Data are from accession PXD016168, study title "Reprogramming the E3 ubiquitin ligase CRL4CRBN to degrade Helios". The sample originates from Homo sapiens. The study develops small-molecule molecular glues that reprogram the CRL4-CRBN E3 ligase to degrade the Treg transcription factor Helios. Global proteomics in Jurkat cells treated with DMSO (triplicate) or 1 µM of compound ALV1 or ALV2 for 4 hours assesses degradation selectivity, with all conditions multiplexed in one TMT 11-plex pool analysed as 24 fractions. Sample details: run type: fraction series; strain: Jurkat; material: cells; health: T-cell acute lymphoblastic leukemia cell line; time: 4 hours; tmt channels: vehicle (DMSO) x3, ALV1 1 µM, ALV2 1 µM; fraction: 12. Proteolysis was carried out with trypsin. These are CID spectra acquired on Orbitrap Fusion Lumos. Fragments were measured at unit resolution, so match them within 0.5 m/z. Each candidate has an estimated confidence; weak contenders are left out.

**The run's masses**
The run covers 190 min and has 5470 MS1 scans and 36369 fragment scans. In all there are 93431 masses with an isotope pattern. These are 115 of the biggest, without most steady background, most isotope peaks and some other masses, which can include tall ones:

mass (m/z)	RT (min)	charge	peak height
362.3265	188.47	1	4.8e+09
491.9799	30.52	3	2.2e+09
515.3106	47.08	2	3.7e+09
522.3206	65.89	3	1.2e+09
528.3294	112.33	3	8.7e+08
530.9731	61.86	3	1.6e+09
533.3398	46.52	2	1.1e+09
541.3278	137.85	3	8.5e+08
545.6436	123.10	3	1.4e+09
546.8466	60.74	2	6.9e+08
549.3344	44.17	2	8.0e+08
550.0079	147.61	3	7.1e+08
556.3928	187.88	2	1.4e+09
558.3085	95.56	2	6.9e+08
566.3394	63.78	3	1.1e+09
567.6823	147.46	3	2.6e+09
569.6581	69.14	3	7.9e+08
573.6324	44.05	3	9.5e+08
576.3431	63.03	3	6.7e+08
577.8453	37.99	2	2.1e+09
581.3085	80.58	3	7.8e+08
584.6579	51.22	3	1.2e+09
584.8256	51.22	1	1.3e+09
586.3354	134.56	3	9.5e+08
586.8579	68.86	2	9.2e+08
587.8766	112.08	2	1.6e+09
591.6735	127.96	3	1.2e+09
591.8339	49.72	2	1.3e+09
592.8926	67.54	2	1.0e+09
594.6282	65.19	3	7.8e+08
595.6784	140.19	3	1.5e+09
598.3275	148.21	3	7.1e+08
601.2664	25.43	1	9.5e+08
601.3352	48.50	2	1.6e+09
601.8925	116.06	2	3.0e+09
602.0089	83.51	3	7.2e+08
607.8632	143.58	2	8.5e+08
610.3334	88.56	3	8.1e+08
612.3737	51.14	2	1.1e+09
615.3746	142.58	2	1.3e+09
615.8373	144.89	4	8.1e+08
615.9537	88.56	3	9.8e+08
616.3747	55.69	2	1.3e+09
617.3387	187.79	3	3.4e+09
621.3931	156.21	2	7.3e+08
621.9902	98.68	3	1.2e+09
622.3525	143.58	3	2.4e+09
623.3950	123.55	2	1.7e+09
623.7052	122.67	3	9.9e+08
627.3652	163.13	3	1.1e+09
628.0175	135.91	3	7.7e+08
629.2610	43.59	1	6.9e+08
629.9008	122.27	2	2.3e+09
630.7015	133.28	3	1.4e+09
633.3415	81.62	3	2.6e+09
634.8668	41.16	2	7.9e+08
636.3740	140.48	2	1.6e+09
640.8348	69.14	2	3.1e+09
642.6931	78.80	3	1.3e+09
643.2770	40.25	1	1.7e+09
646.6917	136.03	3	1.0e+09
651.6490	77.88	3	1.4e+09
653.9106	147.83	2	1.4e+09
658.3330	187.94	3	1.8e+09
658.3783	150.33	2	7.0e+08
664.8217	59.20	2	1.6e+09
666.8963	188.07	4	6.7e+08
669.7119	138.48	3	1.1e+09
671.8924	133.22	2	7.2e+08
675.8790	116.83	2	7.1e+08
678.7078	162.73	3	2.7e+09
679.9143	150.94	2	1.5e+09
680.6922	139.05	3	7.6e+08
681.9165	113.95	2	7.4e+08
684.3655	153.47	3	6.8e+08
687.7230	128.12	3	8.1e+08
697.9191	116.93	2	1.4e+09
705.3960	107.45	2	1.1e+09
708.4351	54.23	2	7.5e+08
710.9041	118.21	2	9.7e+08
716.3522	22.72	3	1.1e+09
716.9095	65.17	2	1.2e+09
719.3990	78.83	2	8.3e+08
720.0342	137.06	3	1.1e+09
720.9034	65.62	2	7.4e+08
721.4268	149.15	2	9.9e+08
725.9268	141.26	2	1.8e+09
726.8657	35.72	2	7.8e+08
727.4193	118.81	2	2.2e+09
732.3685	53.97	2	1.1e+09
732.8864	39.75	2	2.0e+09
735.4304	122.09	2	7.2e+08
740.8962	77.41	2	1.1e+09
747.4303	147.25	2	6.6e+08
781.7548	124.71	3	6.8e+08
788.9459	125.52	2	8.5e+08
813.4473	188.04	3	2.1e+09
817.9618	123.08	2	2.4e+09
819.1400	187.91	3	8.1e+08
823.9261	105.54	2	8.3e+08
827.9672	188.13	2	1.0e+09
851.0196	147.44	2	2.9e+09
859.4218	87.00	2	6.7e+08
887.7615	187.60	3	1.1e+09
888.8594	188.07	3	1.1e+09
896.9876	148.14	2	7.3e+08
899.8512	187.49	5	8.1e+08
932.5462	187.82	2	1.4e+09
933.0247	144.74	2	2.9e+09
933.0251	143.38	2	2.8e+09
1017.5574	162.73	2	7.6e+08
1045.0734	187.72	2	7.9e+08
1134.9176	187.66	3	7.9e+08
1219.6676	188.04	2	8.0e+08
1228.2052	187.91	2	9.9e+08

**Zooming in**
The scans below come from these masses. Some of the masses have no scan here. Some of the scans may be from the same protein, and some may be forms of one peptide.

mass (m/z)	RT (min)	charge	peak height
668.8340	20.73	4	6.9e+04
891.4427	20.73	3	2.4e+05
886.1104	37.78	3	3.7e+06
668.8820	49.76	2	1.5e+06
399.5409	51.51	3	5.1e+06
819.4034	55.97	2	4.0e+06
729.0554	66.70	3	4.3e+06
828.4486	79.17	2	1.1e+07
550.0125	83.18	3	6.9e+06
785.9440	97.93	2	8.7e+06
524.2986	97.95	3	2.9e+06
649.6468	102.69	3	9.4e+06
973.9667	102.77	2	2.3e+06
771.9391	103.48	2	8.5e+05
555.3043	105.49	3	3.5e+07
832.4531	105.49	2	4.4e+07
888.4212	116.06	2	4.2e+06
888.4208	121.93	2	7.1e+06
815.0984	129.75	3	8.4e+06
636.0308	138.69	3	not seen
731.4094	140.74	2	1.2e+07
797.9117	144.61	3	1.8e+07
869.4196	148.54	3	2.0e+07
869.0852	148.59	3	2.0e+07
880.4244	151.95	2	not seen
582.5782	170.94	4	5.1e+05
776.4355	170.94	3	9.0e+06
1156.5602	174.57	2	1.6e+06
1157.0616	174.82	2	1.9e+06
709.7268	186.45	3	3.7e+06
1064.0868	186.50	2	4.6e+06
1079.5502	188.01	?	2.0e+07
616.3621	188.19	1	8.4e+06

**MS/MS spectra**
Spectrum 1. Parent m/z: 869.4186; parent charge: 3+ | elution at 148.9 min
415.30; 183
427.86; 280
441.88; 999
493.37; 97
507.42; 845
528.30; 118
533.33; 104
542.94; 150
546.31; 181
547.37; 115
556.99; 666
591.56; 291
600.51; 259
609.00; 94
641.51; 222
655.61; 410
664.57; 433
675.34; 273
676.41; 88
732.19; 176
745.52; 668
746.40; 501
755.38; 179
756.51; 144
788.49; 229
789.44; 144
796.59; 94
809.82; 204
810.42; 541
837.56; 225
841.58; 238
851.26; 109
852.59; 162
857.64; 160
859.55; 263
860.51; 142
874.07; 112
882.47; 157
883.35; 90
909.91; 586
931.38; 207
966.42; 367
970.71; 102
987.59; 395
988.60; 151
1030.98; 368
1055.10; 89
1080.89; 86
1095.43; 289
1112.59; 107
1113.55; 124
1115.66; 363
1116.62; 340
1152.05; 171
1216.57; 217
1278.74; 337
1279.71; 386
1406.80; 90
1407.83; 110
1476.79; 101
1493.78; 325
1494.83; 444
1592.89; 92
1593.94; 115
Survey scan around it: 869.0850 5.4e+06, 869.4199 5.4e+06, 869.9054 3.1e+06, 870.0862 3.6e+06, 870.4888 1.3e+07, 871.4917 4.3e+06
Ions assigned: 546.31 (y4), 675.34 (y5), 788.49 (y6), 859.55 (y7), 987.59 (y8), 1115.66 (y9), 1278.74 (y10), 1407.83 (y11), 1494.83 (y12), 1593.94 (y13), 931.38 (y15^2+), 533.33 (b3), 745.52 (b5), 882.47 (b6), 441.88 (b6^2+), 507.42 (b7^2+), 1112.59 (b8), 556.99 (b8^2+), 600.51 (b9^2+), 810.42 (b12^2+), 909.91 (b14^2+), 966.42 (b15^2+), 1030.98 (b16^2+), 1095.43 (b17^2+), 1152.05 (b18^2+), 1216.57 (b19^2+), 528.30 (y4-H2O), 841.58 (y7-H2O), 1476.79 (y12-H2O), 676.41 (y5 isotope), 789.44 (y6 isotope), 860.51 (y7 isotope), 883.35 (b6 isotope), 988.60 (y8 isotope)
Top candidate: (tmt)-SESPDHMVSQ(deam)YQQALEEIER
Assignment confidence: 80%
Other contenders: (tmt)-SESPDHMVSQYQ(deam)QALEEIER (prob. 10%); something unlisted (prob. 10%)
Source protein: MORC family CW-type zinc finger protein 3 (MORC3, Q14149)

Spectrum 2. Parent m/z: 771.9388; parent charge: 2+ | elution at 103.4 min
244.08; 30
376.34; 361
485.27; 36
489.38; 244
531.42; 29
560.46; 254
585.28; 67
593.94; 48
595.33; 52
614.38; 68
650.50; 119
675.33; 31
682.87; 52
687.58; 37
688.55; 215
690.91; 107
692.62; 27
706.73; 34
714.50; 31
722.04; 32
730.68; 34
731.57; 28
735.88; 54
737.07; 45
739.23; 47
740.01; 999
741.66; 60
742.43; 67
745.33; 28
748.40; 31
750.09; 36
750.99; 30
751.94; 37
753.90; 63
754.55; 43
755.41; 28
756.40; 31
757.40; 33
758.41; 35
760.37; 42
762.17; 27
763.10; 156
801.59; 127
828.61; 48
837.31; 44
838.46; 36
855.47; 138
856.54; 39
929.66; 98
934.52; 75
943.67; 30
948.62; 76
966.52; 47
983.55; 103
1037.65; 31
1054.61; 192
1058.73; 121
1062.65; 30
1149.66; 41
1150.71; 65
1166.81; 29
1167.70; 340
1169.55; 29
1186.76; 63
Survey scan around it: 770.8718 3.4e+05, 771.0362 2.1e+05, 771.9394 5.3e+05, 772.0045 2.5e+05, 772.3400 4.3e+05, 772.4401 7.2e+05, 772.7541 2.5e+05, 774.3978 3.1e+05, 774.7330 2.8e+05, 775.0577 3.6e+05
Ions assigned: 376.34 (y1), 489.38 (y2), 560.46 (y3), 688.55 (y4), 801.59 (y5), 929.66 (y6), 1058.73 (y7), 1186.76 (y8), 593.94 (y8^2+), 650.50 (y9^2+), 244.08 (b2), 485.27 (b4), 614.38 (b5), 742.43 (b6), 855.47 (b7), 983.55 (b8), 1054.61 (b9), 1167.70 (b10), 966.52 (b8-NH3), 1037.65 (b9-NH3), 1149.66 (b10-H2O), 1150.71 (b10-NH3), 763.10 (precursor-H2O^2+), 856.54 (b7 isotope)
Top candidate: DQLQEQLQALK(tmt)
Assignment confidence: 99%
Source protein: Nuclear mitotic apparatus protein 1 (NUMA1, Q14980)

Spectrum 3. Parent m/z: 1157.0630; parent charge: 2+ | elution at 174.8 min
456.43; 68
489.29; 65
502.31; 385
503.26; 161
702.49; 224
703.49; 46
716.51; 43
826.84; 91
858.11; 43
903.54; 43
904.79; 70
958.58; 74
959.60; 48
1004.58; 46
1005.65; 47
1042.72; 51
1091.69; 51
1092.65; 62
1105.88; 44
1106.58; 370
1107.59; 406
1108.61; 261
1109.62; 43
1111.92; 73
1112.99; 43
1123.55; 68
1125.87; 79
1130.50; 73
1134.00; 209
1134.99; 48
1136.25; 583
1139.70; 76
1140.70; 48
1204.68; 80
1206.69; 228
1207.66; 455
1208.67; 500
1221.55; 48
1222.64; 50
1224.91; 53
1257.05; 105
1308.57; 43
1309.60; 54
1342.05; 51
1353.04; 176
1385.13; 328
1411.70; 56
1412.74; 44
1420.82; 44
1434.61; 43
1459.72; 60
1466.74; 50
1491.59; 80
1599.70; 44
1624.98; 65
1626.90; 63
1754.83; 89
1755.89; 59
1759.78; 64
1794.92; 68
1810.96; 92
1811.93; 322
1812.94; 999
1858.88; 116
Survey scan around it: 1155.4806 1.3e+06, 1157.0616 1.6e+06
Ions assigned: no ion series assigned
Top candidate: no reliable match

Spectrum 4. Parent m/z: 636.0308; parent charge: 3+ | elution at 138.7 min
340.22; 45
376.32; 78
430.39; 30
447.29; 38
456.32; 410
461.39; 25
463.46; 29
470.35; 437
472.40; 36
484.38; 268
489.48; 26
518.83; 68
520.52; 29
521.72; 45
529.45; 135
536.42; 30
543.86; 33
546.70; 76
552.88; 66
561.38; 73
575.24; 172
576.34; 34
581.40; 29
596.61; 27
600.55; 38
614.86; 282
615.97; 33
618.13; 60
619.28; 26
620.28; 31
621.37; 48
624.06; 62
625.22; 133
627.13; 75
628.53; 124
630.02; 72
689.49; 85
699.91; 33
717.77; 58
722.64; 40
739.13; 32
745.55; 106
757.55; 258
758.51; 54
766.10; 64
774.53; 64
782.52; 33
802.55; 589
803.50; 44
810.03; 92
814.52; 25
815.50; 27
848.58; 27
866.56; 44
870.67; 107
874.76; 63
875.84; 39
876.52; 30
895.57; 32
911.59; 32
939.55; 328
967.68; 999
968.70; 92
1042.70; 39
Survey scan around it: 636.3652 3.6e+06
Ions assigned: 472.40 (y4), 529.45 (y5), 628.53 (y6), 757.55 (y7), 870.67 (y8), 967.68 (y9), 484.38 (y9^2+), 581.40 (y11^2+), 739.13 (y14^2+), 782.52 (y15^2+), 430.39 (b2), 745.55 (b5), 802.55 (b6), 939.55 (b7), 470.35 (b7^2+), 518.83 (b8^2+), 575.24 (b9^2+), 689.49 (b11^2+), 810.03 (b14^2+), 866.56 (b15^2+), 758.51 (y7 isotope), 803.50 (b6 isotope), 968.70 (y9 isotope)
Top candidate: (tmt)-LSPSMGHPLEVGLALR
Assignment confidence: 99%
Source protein: Mediator of RNA polymerase II transcription subunit 16 (MED16, Q9Y2X0)

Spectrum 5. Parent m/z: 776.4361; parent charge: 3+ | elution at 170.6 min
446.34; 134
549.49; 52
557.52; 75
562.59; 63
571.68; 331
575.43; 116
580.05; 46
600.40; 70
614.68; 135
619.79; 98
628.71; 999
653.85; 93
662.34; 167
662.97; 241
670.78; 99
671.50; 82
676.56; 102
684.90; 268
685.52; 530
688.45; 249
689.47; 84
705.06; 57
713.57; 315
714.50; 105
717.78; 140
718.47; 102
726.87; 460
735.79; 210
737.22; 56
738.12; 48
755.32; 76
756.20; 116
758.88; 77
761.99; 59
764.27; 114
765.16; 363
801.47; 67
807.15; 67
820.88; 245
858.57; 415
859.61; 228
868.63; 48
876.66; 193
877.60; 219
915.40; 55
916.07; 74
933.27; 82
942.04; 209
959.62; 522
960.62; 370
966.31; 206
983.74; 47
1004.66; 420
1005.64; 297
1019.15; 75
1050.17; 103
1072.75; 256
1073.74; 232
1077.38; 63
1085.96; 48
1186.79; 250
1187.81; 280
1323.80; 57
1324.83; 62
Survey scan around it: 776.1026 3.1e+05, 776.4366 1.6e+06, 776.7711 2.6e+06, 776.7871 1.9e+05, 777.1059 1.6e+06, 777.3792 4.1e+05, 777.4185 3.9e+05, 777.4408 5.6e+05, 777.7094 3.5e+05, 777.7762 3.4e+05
Ions assigned: 446.34 (y4), 575.43 (y5), 688.45 (y6), 801.47 (y7), 858.57 (y8), 959.62 (y9), 1072.75 (y10), 1186.79 (y11), 1323.80 (y12), 726.87 (y13^2+), 600.40 (b4), 713.57 (b5), 876.66 (b6), 1004.66 (b7), 571.68 (b8^2+), 628.71 (b9^2+), 684.90 (b10^2+), 735.79 (b11^2+), 764.27 (b12^2+), 820.88 (b13^2+), 1077.38 (b18^2+), 671.50 (y6-NH3), 689.47 (y6 isotope), 714.50 (b5 isotope), 859.61 (y8 isotope), 960.62 (y9 isotope), 1005.64 (b7 isotope)
Top candidate: (tmt)-PATTLYQHNLTGILETAVR
Assignment confidence: 99%
Source protein: Gamma-tubulin complex component 3 (TUBGCP3, Q96CW5)

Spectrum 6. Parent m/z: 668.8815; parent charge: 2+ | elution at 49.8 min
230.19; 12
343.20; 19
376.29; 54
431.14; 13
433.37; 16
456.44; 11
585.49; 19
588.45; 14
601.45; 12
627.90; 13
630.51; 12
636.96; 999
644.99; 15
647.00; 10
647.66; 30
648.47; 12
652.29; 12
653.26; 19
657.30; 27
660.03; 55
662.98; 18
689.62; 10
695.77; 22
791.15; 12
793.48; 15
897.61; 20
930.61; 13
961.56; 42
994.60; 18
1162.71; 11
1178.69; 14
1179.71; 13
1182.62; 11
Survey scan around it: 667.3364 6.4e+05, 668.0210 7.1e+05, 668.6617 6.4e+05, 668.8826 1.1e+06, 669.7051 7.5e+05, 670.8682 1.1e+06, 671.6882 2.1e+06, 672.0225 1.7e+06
Ions assigned: 376.29 (y1), 961.56 (b6), 660.03 (precursor-H2O^2+)
Top candidate: (tmt)-ILEM(ox)NDK(tmt)
Assignment confidence: 90%
Source protein: MORC family CW-type zinc finger protein 3 (MORC3, Q14149)

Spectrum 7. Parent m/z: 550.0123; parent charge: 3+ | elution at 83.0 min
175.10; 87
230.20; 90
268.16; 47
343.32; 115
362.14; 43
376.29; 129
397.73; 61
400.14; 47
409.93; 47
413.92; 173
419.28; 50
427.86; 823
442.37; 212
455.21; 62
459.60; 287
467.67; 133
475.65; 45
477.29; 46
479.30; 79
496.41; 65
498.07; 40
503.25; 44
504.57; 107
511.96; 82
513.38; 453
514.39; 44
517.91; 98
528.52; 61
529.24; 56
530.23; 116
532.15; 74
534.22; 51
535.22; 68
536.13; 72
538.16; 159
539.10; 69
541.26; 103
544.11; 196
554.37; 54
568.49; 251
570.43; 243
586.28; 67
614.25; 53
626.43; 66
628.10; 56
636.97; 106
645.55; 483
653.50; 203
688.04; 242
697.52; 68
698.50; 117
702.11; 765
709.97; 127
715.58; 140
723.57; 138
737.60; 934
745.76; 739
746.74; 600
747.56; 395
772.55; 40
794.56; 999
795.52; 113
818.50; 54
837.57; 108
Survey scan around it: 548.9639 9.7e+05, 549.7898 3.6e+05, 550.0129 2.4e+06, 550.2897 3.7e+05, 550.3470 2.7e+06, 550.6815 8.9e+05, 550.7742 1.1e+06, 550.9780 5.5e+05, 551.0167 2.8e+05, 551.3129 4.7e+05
Ions assigned: 175.10 (y1), 513.38 (y5), 626.43 (y6), 697.52 (y7), 794.56 (y8), 397.73 (y8^2+), 653.50 (y12^2+), 343.32 (b1), 442.37 (b2), 570.43 (b3), 698.50 (b4), 427.86 (b5^2+), 511.96 (b7^2+), 568.49 (b8^2+), 645.55 (b10^2+), 702.11 (b11^2+), 737.60 (b12^2+), 496.41 (y5-NH3), 837.57 (b5-NH3), 544.11 (precursor-H2O^3+), 514.39 (y5 isotope), 795.52 (y8 isotope)
Top candidate: (tmt)-LVQQRPALPGLAR
Assignment confidence: 99%
Source protein: HEAT repeat-containing protein 3 (HEATR3, Q7Z4Q2)

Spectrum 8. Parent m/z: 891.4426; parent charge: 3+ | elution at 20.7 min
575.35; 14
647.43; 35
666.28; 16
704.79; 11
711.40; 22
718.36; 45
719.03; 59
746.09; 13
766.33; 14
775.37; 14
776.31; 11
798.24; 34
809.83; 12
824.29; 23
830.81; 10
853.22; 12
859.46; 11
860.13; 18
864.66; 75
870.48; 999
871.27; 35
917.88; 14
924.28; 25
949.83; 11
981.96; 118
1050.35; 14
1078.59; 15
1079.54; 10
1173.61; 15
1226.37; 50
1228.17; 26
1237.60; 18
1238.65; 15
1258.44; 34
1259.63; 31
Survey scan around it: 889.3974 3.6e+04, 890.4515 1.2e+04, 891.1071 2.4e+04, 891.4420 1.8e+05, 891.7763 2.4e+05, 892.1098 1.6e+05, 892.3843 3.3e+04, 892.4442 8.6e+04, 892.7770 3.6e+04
Ions assigned: 711.40 (y4), 1237.60 (y9), 798.24 (y10^2+), 718.36 (b9^2+), 924.28 (b13^2+), 981.96 (b14^2+), 1238.65 (y9 isotope)
Top candidate: (tmt)-C(cam)GQAESSEK(tmt)PNAEDM(ox)TSK(tmt)
Assignment confidence: 90%
Source protein: Protein arginine N-methyltransferase 1 (PRMT1, Q99873)

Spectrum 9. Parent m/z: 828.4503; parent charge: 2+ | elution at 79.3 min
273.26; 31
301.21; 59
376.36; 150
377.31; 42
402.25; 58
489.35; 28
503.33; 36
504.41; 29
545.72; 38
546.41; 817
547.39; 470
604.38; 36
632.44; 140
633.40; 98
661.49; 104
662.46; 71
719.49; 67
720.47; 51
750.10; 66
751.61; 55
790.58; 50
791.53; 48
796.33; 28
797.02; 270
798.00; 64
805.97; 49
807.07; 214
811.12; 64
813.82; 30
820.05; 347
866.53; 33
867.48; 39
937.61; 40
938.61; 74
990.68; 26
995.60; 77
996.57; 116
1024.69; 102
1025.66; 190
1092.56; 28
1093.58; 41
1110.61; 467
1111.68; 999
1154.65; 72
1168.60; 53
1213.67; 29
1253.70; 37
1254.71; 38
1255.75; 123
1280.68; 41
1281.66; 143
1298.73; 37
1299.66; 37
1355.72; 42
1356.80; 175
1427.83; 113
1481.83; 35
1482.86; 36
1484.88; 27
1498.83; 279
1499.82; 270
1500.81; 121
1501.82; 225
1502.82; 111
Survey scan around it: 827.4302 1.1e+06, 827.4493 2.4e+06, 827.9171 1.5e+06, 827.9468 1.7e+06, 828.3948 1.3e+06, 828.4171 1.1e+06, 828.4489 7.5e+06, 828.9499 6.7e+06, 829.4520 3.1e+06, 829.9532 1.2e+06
Ions assigned: 376.36 (y1), 489.35 (y2), 546.41 (y3), 661.49 (y4), 790.58 (y5), 937.61 (y6), 1024.69 (y7), 1254.71 (y9), 1355.72 (y10), 301.21 (b1), 402.25 (b2), 503.33 (b3), 632.44 (b4), 719.49 (b5), 866.53 (b6), 995.60 (b7), 1110.61 (b8), 1280.68 (b10), 1092.56 (b8-H2O), 1093.58 (b8-NH3), 273.26 (a1), 604.38 (a4), 377.31 (y1 isotope)
Top candidate: (tmt)-ATTESFEDGLK(tmt)
Assignment confidence: 99%
Source protein: Nuclear receptor corepressor 1 (NCOR1, O75376)

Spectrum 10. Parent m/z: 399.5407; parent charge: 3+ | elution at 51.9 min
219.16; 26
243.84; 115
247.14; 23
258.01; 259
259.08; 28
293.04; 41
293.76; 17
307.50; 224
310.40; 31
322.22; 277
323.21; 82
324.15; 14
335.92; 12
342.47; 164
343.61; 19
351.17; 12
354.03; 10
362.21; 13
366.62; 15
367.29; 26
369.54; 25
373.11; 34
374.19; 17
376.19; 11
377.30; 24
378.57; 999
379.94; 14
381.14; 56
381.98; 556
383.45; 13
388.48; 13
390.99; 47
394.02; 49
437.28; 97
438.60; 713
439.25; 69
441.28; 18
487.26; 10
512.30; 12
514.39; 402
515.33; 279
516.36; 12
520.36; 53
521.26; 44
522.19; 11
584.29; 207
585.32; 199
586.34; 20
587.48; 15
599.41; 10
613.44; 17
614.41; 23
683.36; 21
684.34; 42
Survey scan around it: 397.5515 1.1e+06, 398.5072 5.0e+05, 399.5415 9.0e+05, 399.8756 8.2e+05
Ions assigned: 322.22 (y2), 437.28 (y3), 219.16 (y3^2+), 584.29 (y4), 683.36 (y5), 342.47 (y5^2+), 377.30 (b1), 514.39 (b2), 258.01 (b2^2+), 307.50 (b3^2+), 438.60 (b5^2+)
Top candidate: (tmt)-FHVFDM(ox)R
Assignment confidence: 90%
Source protein: Dynein axonemal assembly factor 10 (DNAAF10, Q96MX6)

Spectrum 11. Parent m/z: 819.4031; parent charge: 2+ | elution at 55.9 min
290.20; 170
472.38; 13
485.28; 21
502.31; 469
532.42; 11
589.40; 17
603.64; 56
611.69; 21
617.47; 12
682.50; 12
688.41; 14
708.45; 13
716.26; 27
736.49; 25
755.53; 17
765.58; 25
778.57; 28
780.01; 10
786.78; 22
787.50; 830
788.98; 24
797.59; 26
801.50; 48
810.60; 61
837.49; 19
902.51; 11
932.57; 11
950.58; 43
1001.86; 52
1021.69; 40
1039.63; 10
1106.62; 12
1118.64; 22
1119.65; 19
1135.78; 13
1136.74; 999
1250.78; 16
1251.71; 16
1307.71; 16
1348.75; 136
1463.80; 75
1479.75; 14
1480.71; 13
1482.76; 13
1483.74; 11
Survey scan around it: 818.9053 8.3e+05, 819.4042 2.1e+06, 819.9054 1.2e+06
Ions assigned: 290.20 (y2), 502.31 (y4), 801.50 (y7), 532.42 (b3), 589.40 (b4), 736.49 (b5), 837.49 (b6), 950.58 (b7), 1021.69 (b8), 1136.74 (b9), 1348.75 (b11), 1463.80 (b12), 485.28 (y4-NH3), 932.57 (b7-H2O), 1118.64 (b9-H2O), 810.60 (precursor-H2O^2+)
Top candidate: (tmt)-TSNGFTIADPDDR
Assignment confidence: 99%
Source protein: RNA-binding protein RO60 (RO60, P10155)

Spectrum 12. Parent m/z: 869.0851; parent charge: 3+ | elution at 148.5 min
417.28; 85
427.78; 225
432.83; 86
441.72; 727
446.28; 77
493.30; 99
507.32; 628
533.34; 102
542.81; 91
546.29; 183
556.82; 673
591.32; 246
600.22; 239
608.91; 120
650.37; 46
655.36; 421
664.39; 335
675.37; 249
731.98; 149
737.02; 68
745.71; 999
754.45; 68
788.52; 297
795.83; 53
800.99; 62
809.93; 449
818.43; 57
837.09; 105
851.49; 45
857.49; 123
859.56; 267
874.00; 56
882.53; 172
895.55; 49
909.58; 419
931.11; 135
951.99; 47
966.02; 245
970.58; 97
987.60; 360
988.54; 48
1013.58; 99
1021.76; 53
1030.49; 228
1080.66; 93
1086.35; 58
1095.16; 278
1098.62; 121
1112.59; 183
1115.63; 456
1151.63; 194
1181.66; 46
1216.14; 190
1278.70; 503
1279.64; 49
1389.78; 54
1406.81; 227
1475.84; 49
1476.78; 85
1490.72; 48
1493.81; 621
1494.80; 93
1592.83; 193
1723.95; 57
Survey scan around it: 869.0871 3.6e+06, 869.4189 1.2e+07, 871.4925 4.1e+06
Ions assigned: 417.28 (y3), 546.29 (y4), 675.37 (y5), 788.52 (y6), 859.56 (y7), 987.60 (y8), 1115.63 (y9), 1278.70 (y10), 1406.81 (y11), 1493.81 (y12), 1592.83 (y13), 1723.95 (y14), 931.11 (y15^2+), 1080.66 (y18^2+), 446.28 (b2), 533.34 (b3), 882.53 (b6), 441.72 (b6^2+), 1013.58 (b7), 507.32 (b7^2+), 1112.59 (b8), 556.82 (b8^2+), 600.22 (b9^2+), 664.39 (b10^2+), 1490.72 (b11), 745.71 (b11^2+), 809.93 (b12^2+), 874.00 (b13^2+), 909.58 (b14^2+), 966.02 (b15^2+), 1030.49 (b16^2+), 1095.16 (b17^2+), 1151.63 (b18^2+), 1216.14 (b19^2+), 970.58 (y8-NH3), 1098.62 (y9-NH3), 1389.78 (y11-NH3), 1475.84 (y12-H2O), 1476.78 (y12-NH3), 1181.66 (b9-H2O), 655.36 (b10-H2O^2+), 737.02 (b11-H2O^2+), 800.99 (b12-H2O^2+), 1021.76 (b16-H2O^2+), 1279.64 (y10 isotope), 1494.80 (y12 isotope)
Top candidate: (tmt)-SESPDHMVSQYQQALEEIER
Assignment confidence: 99%
Source protein: MORC family CW-type zinc finger protein 3 (MORC3, Q14149)

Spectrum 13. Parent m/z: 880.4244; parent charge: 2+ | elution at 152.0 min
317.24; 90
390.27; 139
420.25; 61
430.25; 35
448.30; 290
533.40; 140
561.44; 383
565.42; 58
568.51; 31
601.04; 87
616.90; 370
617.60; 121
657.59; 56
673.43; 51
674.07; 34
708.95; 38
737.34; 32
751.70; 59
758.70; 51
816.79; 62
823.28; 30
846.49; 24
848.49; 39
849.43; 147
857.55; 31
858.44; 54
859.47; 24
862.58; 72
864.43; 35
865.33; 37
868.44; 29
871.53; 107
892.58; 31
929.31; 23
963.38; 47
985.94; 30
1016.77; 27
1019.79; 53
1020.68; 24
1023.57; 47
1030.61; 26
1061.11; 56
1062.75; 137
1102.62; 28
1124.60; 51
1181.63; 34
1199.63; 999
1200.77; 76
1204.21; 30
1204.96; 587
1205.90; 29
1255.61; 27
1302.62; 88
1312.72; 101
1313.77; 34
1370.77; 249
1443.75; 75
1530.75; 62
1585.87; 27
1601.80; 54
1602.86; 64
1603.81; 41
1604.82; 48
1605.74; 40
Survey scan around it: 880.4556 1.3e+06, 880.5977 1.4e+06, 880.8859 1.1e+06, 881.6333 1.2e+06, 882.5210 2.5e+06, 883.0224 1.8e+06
Ions assigned: 390.27 (y3), 737.34 (y6), 868.44 (y7), 1102.62 (y9), 1199.63 (y10), 1312.72 (y11), 1443.75 (y12), 317.24 (b1), 448.30 (b2), 561.44 (b3), 892.58 (b6), 1023.57 (b7), 1124.60 (b8), 1255.61 (b9), 1370.77 (b10), 1585.87 (b12), 1181.63 (y10-H2O), 430.25 (b2-H2O), 420.25 (a2), 533.40 (a3), 871.53 (precursor-H2O^2+), 1200.77 (y10 isotope), 1313.77 (y11 isotope)
Top candidate: (tmt)-SMIPSFMTMDQSR
Assignment confidence: 99%
Source protein: Gamma-tubulin complex component 3 (TUBGCP3, Q96CW5)

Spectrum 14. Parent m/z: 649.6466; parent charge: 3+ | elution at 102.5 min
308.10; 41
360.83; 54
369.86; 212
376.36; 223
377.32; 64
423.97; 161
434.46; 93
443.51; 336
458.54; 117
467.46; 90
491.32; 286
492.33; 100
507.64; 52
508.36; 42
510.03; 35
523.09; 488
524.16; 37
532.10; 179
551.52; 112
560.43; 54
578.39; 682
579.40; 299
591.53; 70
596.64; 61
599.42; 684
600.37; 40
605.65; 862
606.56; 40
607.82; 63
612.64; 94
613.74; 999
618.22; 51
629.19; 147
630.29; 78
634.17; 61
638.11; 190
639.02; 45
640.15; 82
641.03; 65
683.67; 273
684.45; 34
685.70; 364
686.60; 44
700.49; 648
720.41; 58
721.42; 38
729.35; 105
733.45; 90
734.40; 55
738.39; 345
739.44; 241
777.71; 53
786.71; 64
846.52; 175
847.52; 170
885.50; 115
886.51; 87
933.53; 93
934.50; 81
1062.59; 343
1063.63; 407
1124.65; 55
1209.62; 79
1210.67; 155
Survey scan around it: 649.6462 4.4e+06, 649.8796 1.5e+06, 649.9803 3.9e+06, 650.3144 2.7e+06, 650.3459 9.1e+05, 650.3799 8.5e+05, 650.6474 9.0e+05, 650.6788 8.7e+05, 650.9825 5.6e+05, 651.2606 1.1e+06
Ions assigned: 376.36 (y1), 491.32 (y2), 578.39 (y3), 738.39 (y4), 369.86 (y4^2+), 885.50 (y5), 443.51 (y5^2+), 551.52 (y7^2+), 607.82 (y8^2+), 618.22 (b3), 733.45 (b4), 846.52 (b5), 423.97 (b5^2+), 933.53 (b6), 467.46 (b6^2+), 1062.59 (b7), 532.10 (b7^2+), 1209.62 (b8), 605.65 (b8^2+), 685.70 (b9^2+), 560.43 (y3-H2O), 458.54 (b6-H2O^2+), 523.09 (b7-H2O^2+), 377.32 (y1 isotope), 492.33 (y2 isotope), 579.40 (y3 isotope), 734.40 (b4 isotope)
Top candidate: (tmt)-EMQDLSEFC(cam)SDK(tmt)
Assignment confidence: 99%
Source protein: PAT complex subunit CCDC47 (CCDC47, Q96A33)

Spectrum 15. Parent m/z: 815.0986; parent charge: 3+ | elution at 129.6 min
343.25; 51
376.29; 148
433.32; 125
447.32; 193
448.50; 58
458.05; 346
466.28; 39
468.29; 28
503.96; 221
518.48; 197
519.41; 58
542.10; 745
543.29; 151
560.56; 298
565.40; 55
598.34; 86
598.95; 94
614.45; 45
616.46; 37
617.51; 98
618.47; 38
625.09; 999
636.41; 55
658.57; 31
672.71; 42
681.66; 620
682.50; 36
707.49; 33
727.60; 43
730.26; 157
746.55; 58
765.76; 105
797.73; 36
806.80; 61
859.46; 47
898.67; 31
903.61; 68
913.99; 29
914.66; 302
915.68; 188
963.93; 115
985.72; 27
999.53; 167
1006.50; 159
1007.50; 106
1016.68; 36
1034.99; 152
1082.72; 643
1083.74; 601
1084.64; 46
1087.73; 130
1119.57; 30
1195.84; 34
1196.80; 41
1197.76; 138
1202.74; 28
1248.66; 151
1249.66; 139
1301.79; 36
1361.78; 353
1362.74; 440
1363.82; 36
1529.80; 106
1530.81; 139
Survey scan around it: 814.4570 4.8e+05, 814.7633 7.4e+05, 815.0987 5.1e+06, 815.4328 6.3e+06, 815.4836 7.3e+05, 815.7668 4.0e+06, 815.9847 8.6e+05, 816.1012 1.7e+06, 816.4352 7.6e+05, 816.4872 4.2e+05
Ions assigned: 376.29 (y1), 447.32 (y2), 518.48 (y3), 617.51 (y4), 746.55 (y5), 914.66 (y7), 458.05 (y7^2+), 985.72 (y8), 1082.72 (y9), 542.10 (y9^2+), 1195.84 (y10), 598.34 (y10^2+), 859.46 (b5), 1006.50 (b6), 503.96 (b6^2+), 1119.57 (b7), 560.56 (b7^2+), 1248.66 (b8), 625.09 (b8^2+), 1361.78 (b9), 681.66 (b9^2+), 1529.80 (b11), 765.76 (b11^2+), 913.99 (b14^2+), 963.93 (b15^2+), 468.29 (b2-H2O), 730.26 (b10^2+ or b4), 448.50 (y2 isotope), 519.41 (y3 isotope), 618.47 (y4 isotope), 915.68 (y7 isotope), 1007.50 (b6 isotope), 1249.66 (b8 isotope)
Top candidate: (tmt)-QQDEEM(ox)LELPAPAEVAAK(tmt)
Assignment confidence: 99%
Source protein: DNA mismatch repair protein Mlh1 (MLH1, P40692)

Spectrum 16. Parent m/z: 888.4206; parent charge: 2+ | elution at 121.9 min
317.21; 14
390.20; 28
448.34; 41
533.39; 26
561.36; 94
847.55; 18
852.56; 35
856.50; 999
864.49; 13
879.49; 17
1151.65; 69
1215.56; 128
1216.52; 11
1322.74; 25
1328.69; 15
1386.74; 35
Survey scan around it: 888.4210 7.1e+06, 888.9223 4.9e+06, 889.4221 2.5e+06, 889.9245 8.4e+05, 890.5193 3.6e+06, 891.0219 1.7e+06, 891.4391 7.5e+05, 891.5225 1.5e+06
Compared with scan 13, the neutral mass is about 15.99 Da heavier. Recurring here: scan 13's b1, b2, b3 and y3. Shifted by that mass: scan 13's b10 to 1386.74, y10 to 1215.56, y11 to 1328.69.
Ions assigned: 390.20 (y3), 1215.56 (y10), 1328.69 (y11), 317.21 (b1), 448.34 (b2), 561.36 (b3), 1386.74 (b10), 533.39 (a3), 1216.52 (y10 isotope)
Top candidate: (tmt)-SMIPSFM(ox)TMDQSR
Assignment confidence: 50%
Other contenders: (tmt)-SMIPSFMTM(ox)DQSR (prob. 35%)
Source protein: Gamma-tubulin complex component 3 (TUBGCP3, Q96CW5)

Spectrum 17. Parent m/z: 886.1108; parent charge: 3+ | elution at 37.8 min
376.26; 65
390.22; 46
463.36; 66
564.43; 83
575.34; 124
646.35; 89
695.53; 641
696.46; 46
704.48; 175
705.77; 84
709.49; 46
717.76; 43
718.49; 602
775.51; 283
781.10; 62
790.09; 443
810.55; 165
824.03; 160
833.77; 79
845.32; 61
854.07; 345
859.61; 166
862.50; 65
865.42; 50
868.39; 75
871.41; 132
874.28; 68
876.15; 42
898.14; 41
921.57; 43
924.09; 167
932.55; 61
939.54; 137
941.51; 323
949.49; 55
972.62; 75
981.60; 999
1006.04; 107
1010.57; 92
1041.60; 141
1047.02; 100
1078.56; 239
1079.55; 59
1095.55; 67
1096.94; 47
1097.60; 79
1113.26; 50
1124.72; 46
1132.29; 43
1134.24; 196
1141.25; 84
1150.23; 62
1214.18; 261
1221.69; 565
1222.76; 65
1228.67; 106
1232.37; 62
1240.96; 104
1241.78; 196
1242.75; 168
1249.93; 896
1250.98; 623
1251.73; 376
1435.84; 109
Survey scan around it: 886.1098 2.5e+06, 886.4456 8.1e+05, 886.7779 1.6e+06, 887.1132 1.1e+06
Against scan 8, the neutral mass is about 16.00 Da lighter. Recurring here: that scan's b9^2+, b13^2+ and b14^2+. Moved by the same mass, divided by the ion's charge: that scan's y4 to 695.53, y9 to 1221.69, y10^2+ to 790.09.
Ions assigned: 376.26 (y1), 463.36 (y2), 564.43 (y3), 695.53 (y4), 810.55 (y5), 939.54 (y6), 1010.57 (y7), 1124.72 (y8), 1221.69 (y9), 790.09 (y10^2+), 898.14 (y12^2+), 941.51 (y13^2+), 1006.04 (y14^2+), 1041.60 (y15^2+), 1134.24 (y17^2+), 390.22 (b1), 575.34 (b3), 646.35 (b4), 775.51 (b5), 862.50 (b6), 949.49 (b7), 1078.56 (b8), 1435.84 (b9), 718.49 (b9^2+), 824.03 (b11^2+), 859.61 (b12^2+), 924.09 (b13^2+), 981.60 (b14^2+), 1047.02 (b15^2+), 1097.60 (b16^2+), 1141.25 (b17^2+), 781.10 (y10-H2O^2+), 709.49 (b9-H2O^2+), 972.62 (b14-H2O^2+), 1132.29 (b17-H2O^2+), 696.46 (y4 isotope), 1079.55 (b8 isotope), 1222.76 (y9 isotope)
Top candidate: (tmt)-C(cam)GQAESSEK(tmt)PNAEDMTSK(tmt)
Assignment confidence: 99%
Source protein: Protein arginine N-methyltransferase 1 (PRMT1, Q99873)

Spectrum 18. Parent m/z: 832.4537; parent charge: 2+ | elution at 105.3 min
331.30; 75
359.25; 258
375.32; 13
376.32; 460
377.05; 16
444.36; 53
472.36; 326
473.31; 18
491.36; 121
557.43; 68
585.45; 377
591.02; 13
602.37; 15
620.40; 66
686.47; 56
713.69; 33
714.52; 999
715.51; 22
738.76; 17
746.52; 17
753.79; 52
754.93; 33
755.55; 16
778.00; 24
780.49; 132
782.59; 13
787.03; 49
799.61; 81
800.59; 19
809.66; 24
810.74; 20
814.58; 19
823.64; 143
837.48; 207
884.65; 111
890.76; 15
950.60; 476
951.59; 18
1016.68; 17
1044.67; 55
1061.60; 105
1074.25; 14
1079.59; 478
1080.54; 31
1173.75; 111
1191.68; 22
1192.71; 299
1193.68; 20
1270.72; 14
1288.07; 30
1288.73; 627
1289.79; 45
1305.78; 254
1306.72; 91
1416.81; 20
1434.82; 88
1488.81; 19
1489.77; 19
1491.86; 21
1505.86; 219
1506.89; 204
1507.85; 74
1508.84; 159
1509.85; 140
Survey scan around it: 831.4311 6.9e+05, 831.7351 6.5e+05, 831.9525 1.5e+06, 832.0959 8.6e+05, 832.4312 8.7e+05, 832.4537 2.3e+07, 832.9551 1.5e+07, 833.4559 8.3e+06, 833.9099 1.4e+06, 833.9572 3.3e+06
Ions assigned: 376.32 (y1), 491.36 (y2), 620.40 (y3), 780.49 (y4), 837.48 (y5), 950.60 (y6), 1079.59 (y7), 1192.71 (y8), 1305.78 (y9), 359.25 (b1), 472.36 (b2), 585.45 (b3), 714.52 (b4), 884.65 (b6), 1044.67 (b7), 1173.75 (b8), 1288.73 (b9), 1061.60 (y7-H2O), 809.66 (b5-H2O), 1270.72 (b9-H2O), 331.30 (a1), 444.36 (a2), 557.43 (a3), 686.47 (a4), 799.61 (a5), 823.64 (precursor-H2O^2+), 715.51 (b4 isotope), 951.59 (y6 isotope), 1080.54 (y7 isotope), 1193.68 (y8 isotope), 1289.79 (b9 isotope), 1306.72 (y9 isotope)
Top candidate: (tmt)-ELIEIGC(cam)EDK(tmt)
Assignment confidence: 99%
Source protein: DNA mismatch repair protein Mlh1 (MLH1, P40692)

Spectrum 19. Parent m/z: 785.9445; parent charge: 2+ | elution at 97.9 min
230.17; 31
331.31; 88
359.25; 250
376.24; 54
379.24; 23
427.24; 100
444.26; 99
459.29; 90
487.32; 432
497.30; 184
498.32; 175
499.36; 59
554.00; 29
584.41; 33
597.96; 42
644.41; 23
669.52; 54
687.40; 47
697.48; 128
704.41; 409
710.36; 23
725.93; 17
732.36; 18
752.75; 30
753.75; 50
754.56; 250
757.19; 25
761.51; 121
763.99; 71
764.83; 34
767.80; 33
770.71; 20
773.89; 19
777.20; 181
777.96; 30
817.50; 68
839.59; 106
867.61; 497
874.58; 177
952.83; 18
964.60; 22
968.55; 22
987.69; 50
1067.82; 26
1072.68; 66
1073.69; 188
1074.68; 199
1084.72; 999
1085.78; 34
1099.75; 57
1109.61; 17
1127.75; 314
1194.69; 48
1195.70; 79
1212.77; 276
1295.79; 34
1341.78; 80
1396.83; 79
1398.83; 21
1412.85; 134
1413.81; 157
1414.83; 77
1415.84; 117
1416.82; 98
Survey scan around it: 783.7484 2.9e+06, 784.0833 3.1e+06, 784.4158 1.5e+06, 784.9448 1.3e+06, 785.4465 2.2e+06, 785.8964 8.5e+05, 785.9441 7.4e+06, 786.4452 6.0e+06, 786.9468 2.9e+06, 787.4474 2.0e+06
Ions assigned: 444.26 (y4), 704.41 (y6), 817.50 (y7), 874.58 (y8), 987.69 (y9), 1084.72 (y10), 1212.77 (y11), 359.25 (b1), 487.32 (b2), 584.41 (b3), 697.48 (b4), 754.56 (b5), 867.61 (b6), 964.60 (b7), 1127.75 (b8), 1295.79 (b10), 1396.83 (b11), 427.24 (y4-NH3), 687.40 (y6-NH3), 1067.82 (y10-NH3), 1194.69 (y11-H2O), 1195.70 (y11-NH3), 597.96 (y11-H2O^2+), 1109.61 (b8-H2O), 331.31 (a1), 459.29 (a2), 669.52 (a4), 839.59 (a6), 1099.75 (a8), 777.20 (precursor-H2O^2+), 1085.78 (y10 isotope)
Top candidate: (tmt)-EQPLGLPYPATR
Assignment confidence: 99%
Source protein: Nuclear receptor corepressor 1 (NCOR1, O75376)

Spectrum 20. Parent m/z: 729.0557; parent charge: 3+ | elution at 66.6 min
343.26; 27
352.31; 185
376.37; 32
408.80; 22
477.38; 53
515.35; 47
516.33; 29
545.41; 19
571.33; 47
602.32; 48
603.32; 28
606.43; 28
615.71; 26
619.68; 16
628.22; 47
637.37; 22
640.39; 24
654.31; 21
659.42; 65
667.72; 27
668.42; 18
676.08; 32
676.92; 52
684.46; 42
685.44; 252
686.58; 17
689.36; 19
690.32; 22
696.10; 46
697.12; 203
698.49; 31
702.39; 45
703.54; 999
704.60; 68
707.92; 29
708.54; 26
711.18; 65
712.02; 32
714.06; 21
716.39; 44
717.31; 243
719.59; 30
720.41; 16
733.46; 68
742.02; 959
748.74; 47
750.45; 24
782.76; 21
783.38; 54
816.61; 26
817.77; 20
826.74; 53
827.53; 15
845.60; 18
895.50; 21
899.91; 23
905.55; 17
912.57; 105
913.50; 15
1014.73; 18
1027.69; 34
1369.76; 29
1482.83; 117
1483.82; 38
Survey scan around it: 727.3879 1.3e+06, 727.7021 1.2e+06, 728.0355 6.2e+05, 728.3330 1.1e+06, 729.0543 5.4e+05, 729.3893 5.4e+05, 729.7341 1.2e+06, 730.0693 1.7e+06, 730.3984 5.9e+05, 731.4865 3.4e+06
Ions assigned: 376.37 (y1), 477.38 (y2), 606.43 (y3), 703.54 (y4), 352.31 (y4^2+), 816.61 (y5), 408.80 (y5^2+), 637.37 (y9^2+), 545.41 (b3), 659.42 (b4), 716.39 (b5), 912.57 (b7), 1369.76 (b11), 1482.83 (b12), 742.02 (b12^2+), 698.49 (b5-H2O), 895.50 (b7-NH3), 685.44 (b11^2+ or y4-H2O), 704.60 (y4 isotope), 913.50 (b7 isotope), 1483.82 (b12 isotope)
Top candidate: (tmt)-SDLNGPVDNNNIPETK(tmt)
Assignment confidence: 99%
Source protein: Amyloid-beta A4 precursor protein-binding family A member 2 (APBA2, Q99767)

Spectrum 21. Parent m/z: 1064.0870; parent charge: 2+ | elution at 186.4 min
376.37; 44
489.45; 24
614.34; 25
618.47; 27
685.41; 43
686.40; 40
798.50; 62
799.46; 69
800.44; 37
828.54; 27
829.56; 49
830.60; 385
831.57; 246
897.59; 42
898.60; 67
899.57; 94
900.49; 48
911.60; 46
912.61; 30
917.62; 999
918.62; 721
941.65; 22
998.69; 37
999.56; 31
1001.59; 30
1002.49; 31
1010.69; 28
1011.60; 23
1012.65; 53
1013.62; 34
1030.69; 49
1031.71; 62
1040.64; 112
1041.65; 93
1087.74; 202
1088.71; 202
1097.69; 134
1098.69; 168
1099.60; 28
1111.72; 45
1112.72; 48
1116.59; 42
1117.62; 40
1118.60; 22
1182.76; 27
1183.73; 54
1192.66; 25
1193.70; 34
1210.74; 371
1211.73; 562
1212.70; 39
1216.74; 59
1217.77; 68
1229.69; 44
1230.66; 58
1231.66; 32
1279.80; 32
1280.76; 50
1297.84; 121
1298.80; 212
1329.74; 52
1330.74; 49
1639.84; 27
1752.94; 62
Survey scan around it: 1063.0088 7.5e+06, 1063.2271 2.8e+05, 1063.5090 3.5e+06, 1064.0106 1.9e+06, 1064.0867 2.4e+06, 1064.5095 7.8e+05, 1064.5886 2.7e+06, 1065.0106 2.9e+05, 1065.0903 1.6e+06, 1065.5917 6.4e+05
Ions assigned: 376.37 (y1), 489.45 (y2), 618.47 (y3), 830.60 (y5), 917.62 (y6), 1030.69 (y7), 1087.74 (y8), 1216.74 (y9), 798.50 (b7), 911.60 (b8), 1040.64 (b9), 1097.69 (b10), 1210.74 (b11), 1297.84 (b12), 1192.66 (b11-H2O), 1279.80 (b12-H2O), 1280.76 (b12-NH3), 1182.76 (a11), 899.57 (y6-H2O or y14-H2O^2+), 831.57 (y5 isotope), 912.61 (b8 isotope), 918.62 (y6 isotope), 1041.65 (b9 isotope)
Top candidate: LVVLDEELEGISPDELK(tmt)
Assignment confidence: 99%
Source protein: Glia maturation factor beta (GMFB, P60983)

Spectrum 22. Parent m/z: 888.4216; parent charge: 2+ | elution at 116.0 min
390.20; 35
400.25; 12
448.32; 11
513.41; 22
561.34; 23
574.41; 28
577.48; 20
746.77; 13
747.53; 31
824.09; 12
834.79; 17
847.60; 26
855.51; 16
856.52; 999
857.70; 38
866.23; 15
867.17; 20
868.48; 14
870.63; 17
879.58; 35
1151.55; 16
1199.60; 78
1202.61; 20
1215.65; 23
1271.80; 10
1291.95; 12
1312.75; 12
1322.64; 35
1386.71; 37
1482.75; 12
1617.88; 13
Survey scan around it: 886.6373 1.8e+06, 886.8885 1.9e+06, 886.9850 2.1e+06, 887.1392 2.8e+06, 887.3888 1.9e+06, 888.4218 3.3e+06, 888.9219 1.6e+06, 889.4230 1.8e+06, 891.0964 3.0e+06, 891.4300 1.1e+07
Compared with scan 13, this peptide measures about 15.99 Da heavier. The peaks in common include scan 13's y3 and y10. Shifted by that mass: that scan's b3 to 577.48, b10 to 1386.71.
Ions assigned: 390.20 (y3), 1199.60 (y10), 577.48 (b3), 1386.71 (b10), 879.58 (precursor-H2O^2+)
Top candidate: (tmt)-SM(ox)IPSFMTMDQSR
Assignment confidence: 50%
Other contenders: (tmt)-SMIPSFM(ox)TMDQSR (prob. 25%); (tmt)-SMIPSFMTM(ox)DQSR (prob. 15%)
Source protein: Gamma-tubulin complex component 3 (TUBGCP3, Q96CW5)

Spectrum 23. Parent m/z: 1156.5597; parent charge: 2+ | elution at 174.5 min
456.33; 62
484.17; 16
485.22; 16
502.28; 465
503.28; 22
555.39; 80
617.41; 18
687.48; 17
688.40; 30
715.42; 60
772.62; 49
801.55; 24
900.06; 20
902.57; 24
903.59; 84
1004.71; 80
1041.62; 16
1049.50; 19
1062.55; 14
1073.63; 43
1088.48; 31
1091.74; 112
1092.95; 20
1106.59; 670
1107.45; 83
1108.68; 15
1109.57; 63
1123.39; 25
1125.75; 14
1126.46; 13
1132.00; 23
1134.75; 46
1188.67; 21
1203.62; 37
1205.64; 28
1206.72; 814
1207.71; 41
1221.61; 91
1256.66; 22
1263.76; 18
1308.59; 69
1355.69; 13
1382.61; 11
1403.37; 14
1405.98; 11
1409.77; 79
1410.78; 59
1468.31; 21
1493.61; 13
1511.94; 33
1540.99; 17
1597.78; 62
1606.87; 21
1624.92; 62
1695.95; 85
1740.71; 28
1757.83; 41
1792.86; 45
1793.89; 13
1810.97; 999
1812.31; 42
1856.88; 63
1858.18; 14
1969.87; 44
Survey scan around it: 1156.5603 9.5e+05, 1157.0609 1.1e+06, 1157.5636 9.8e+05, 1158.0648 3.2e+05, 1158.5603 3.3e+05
Relative to scan 11, this peptide measures about 674.31 Da heavier. The peaks in common include scan 11's y4 and y7. Moved by the same mass: scan 11's b3 to 1206.72 (b9 here), b4 to 1263.76 (b10 here), b5 to 1410.78 (b11 here), b6 to 1511.94 (b12 here), b7 to 1624.92 (b13 here).
Ions assigned: 502.28 (y4), 617.41 (y5), 688.40 (y6), 801.55 (y7), 902.57 (y8), 1106.59 (y10), 1221.61 (y11), 1308.59 (y12), 1409.77 (y13), 1597.78 (y15), 1757.83 (y16), 1856.88 (y17), 1969.87 (y18), 456.33 (b2), 555.39 (b3), 715.42 (b4), 772.62 (b5), 903.59 (b6), 1004.71 (b7), 1091.74 (b8), 1206.72 (b9), 1263.76 (b10), 1410.78 (b11), 1511.94 (b12), 1624.92 (b13), 1695.95 (b14), 1810.97 (b15), 1088.48 (y10-H2O), 1203.62 (y11-H2O), 1740.71 (y16-NH3), 1073.63 (b8-H2O), 1188.67 (b9-H2O), 1606.87 (b13-H2O), 1792.86 (b15-H2O), 503.28 (y4 isotope), 1107.45 (y10 isotope), 1207.71 (b9 isotope)
Top candidate: (tmt)-LIVC(cam)GMTSN(deam)GFTIADPDDR
Assignment confidence: 99%
Source protein: RNA-binding protein RO60 (RO60, P10155)

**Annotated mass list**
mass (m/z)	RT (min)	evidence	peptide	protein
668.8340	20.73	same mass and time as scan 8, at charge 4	(tmt)-C(cam)GQAESSEK(tmt)PNAEDM(ox)TSK(tmt)	PRMT1
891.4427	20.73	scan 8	(tmt)-C(cam)GQAESSEK(tmt)PNAEDM(ox)TSK(tmt)	PRMT1
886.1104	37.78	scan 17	(tmt)-C(cam)GQAESSEK(tmt)PNAEDMTSK(tmt)	PRMT1
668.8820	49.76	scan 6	(tmt)-ILEM(ox)NDK(tmt)	MORC3
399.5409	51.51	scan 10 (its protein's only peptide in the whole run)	(tmt)-FHVFDM(ox)R	DNAAF10 (rests on one peptide)
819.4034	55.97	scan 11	(tmt)-TSNGFTIADPDDR	RO60
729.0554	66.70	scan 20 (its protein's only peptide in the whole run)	(tmt)-SDLNGPVDNNNIPETK(tmt)	APBA2 (rests on one peptide)
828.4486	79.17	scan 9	(tmt)-ATTESFEDGLK(tmt)	NCOR1
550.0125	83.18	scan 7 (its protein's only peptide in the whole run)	(tmt)-LVQQRPALPGLAR	HEATR3 (rests on one peptide)
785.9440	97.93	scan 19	(tmt)-EQPLGLPYPATR	NCOR1
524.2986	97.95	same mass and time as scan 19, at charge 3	(tmt)-EQPLGLPYPATR	NCOR1
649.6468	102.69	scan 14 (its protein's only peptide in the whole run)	(tmt)-EMQDLSEFC(cam)SDK(tmt)	CCDC47 (rests on one peptide)
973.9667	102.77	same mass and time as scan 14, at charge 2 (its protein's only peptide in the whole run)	(tmt)-EMQDLSEFC(cam)SDK(tmt)	CCDC47 (rests on one peptide)
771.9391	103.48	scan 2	DQLQEQLQALK(tmt)	NUMA1
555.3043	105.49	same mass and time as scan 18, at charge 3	(tmt)-ELIEIGC(cam)EDK(tmt)	MLH1
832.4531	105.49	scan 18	(tmt)-ELIEIGC(cam)EDK(tmt)	MLH1
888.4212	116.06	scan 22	(tmt)-SM(ox)IPSFMTMDQSR (site uncertain)	TUBGCP3
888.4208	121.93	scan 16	(tmt)-SMIPSFM(ox)TMDQSR (site uncertain)	TUBGCP3
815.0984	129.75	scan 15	(tmt)-QQDEEM(ox)LELPAPAEVAAK(tmt)	MLH1
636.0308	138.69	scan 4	(tmt)-LSPSMGHPLEVGLALR	MED16
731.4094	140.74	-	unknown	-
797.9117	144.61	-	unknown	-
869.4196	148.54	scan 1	(tmt)-SESPDHMVSQ(deam)YQQALEEIER (uncertain)	MORC3
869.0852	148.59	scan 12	(tmt)-SESPDHMVSQYQQALEEIER	MORC3
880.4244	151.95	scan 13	(tmt)-SMIPSFMTMDQSR	TUBGCP3
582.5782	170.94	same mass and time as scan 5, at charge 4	(tmt)-PATTLYQHNLTGILETAVR	TUBGCP3
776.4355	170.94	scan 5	(tmt)-PATTLYQHNLTGILETAVR	TUBGCP3
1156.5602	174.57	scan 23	(tmt)-LIVC(cam)GMTSN(deam)GFTIADPDDR	RO60
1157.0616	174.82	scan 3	unknown	-
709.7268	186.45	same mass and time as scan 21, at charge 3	LVVLDEELEGISPDELK(tmt)	GMFB
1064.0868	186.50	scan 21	LVVLDEELEGISPDELK(tmt)	GMFB
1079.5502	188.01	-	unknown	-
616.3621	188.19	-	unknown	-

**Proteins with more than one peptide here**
- Scans 1, 6 and 12: 2 peptides of MORC family CW-type zinc finger protein 3 (MORC3, Q14149). These scans cover residues 731-737 and 763-782 of its 939 residues.
- Scans 5, 13, 16 and 22: 2 peptides of Gamma-tubulin complex component 3 (TUBGCP3, Q96CW5). These scans cover residues 469-481 and 588-606 of its 907 residues.
- Scans 9 and 19: 2 peptides of Nuclear receptor corepressor 1 (NCOR1, O75376). These scans cover residues 1303-1313 and 1639-1650 of its 2440 residues.
- Scans 11 and 23: 2 peptides of RNA-binding protein RO60 (RO60, P10155). These scans cover residues 496-514 of its 538 residues.
- Scans 15 and 18: 2 peptides of DNA mismatch repair protein Mlh1 (MLH1, P40692). These scans cover residues 227-236 and 426-443 of its 756 residues.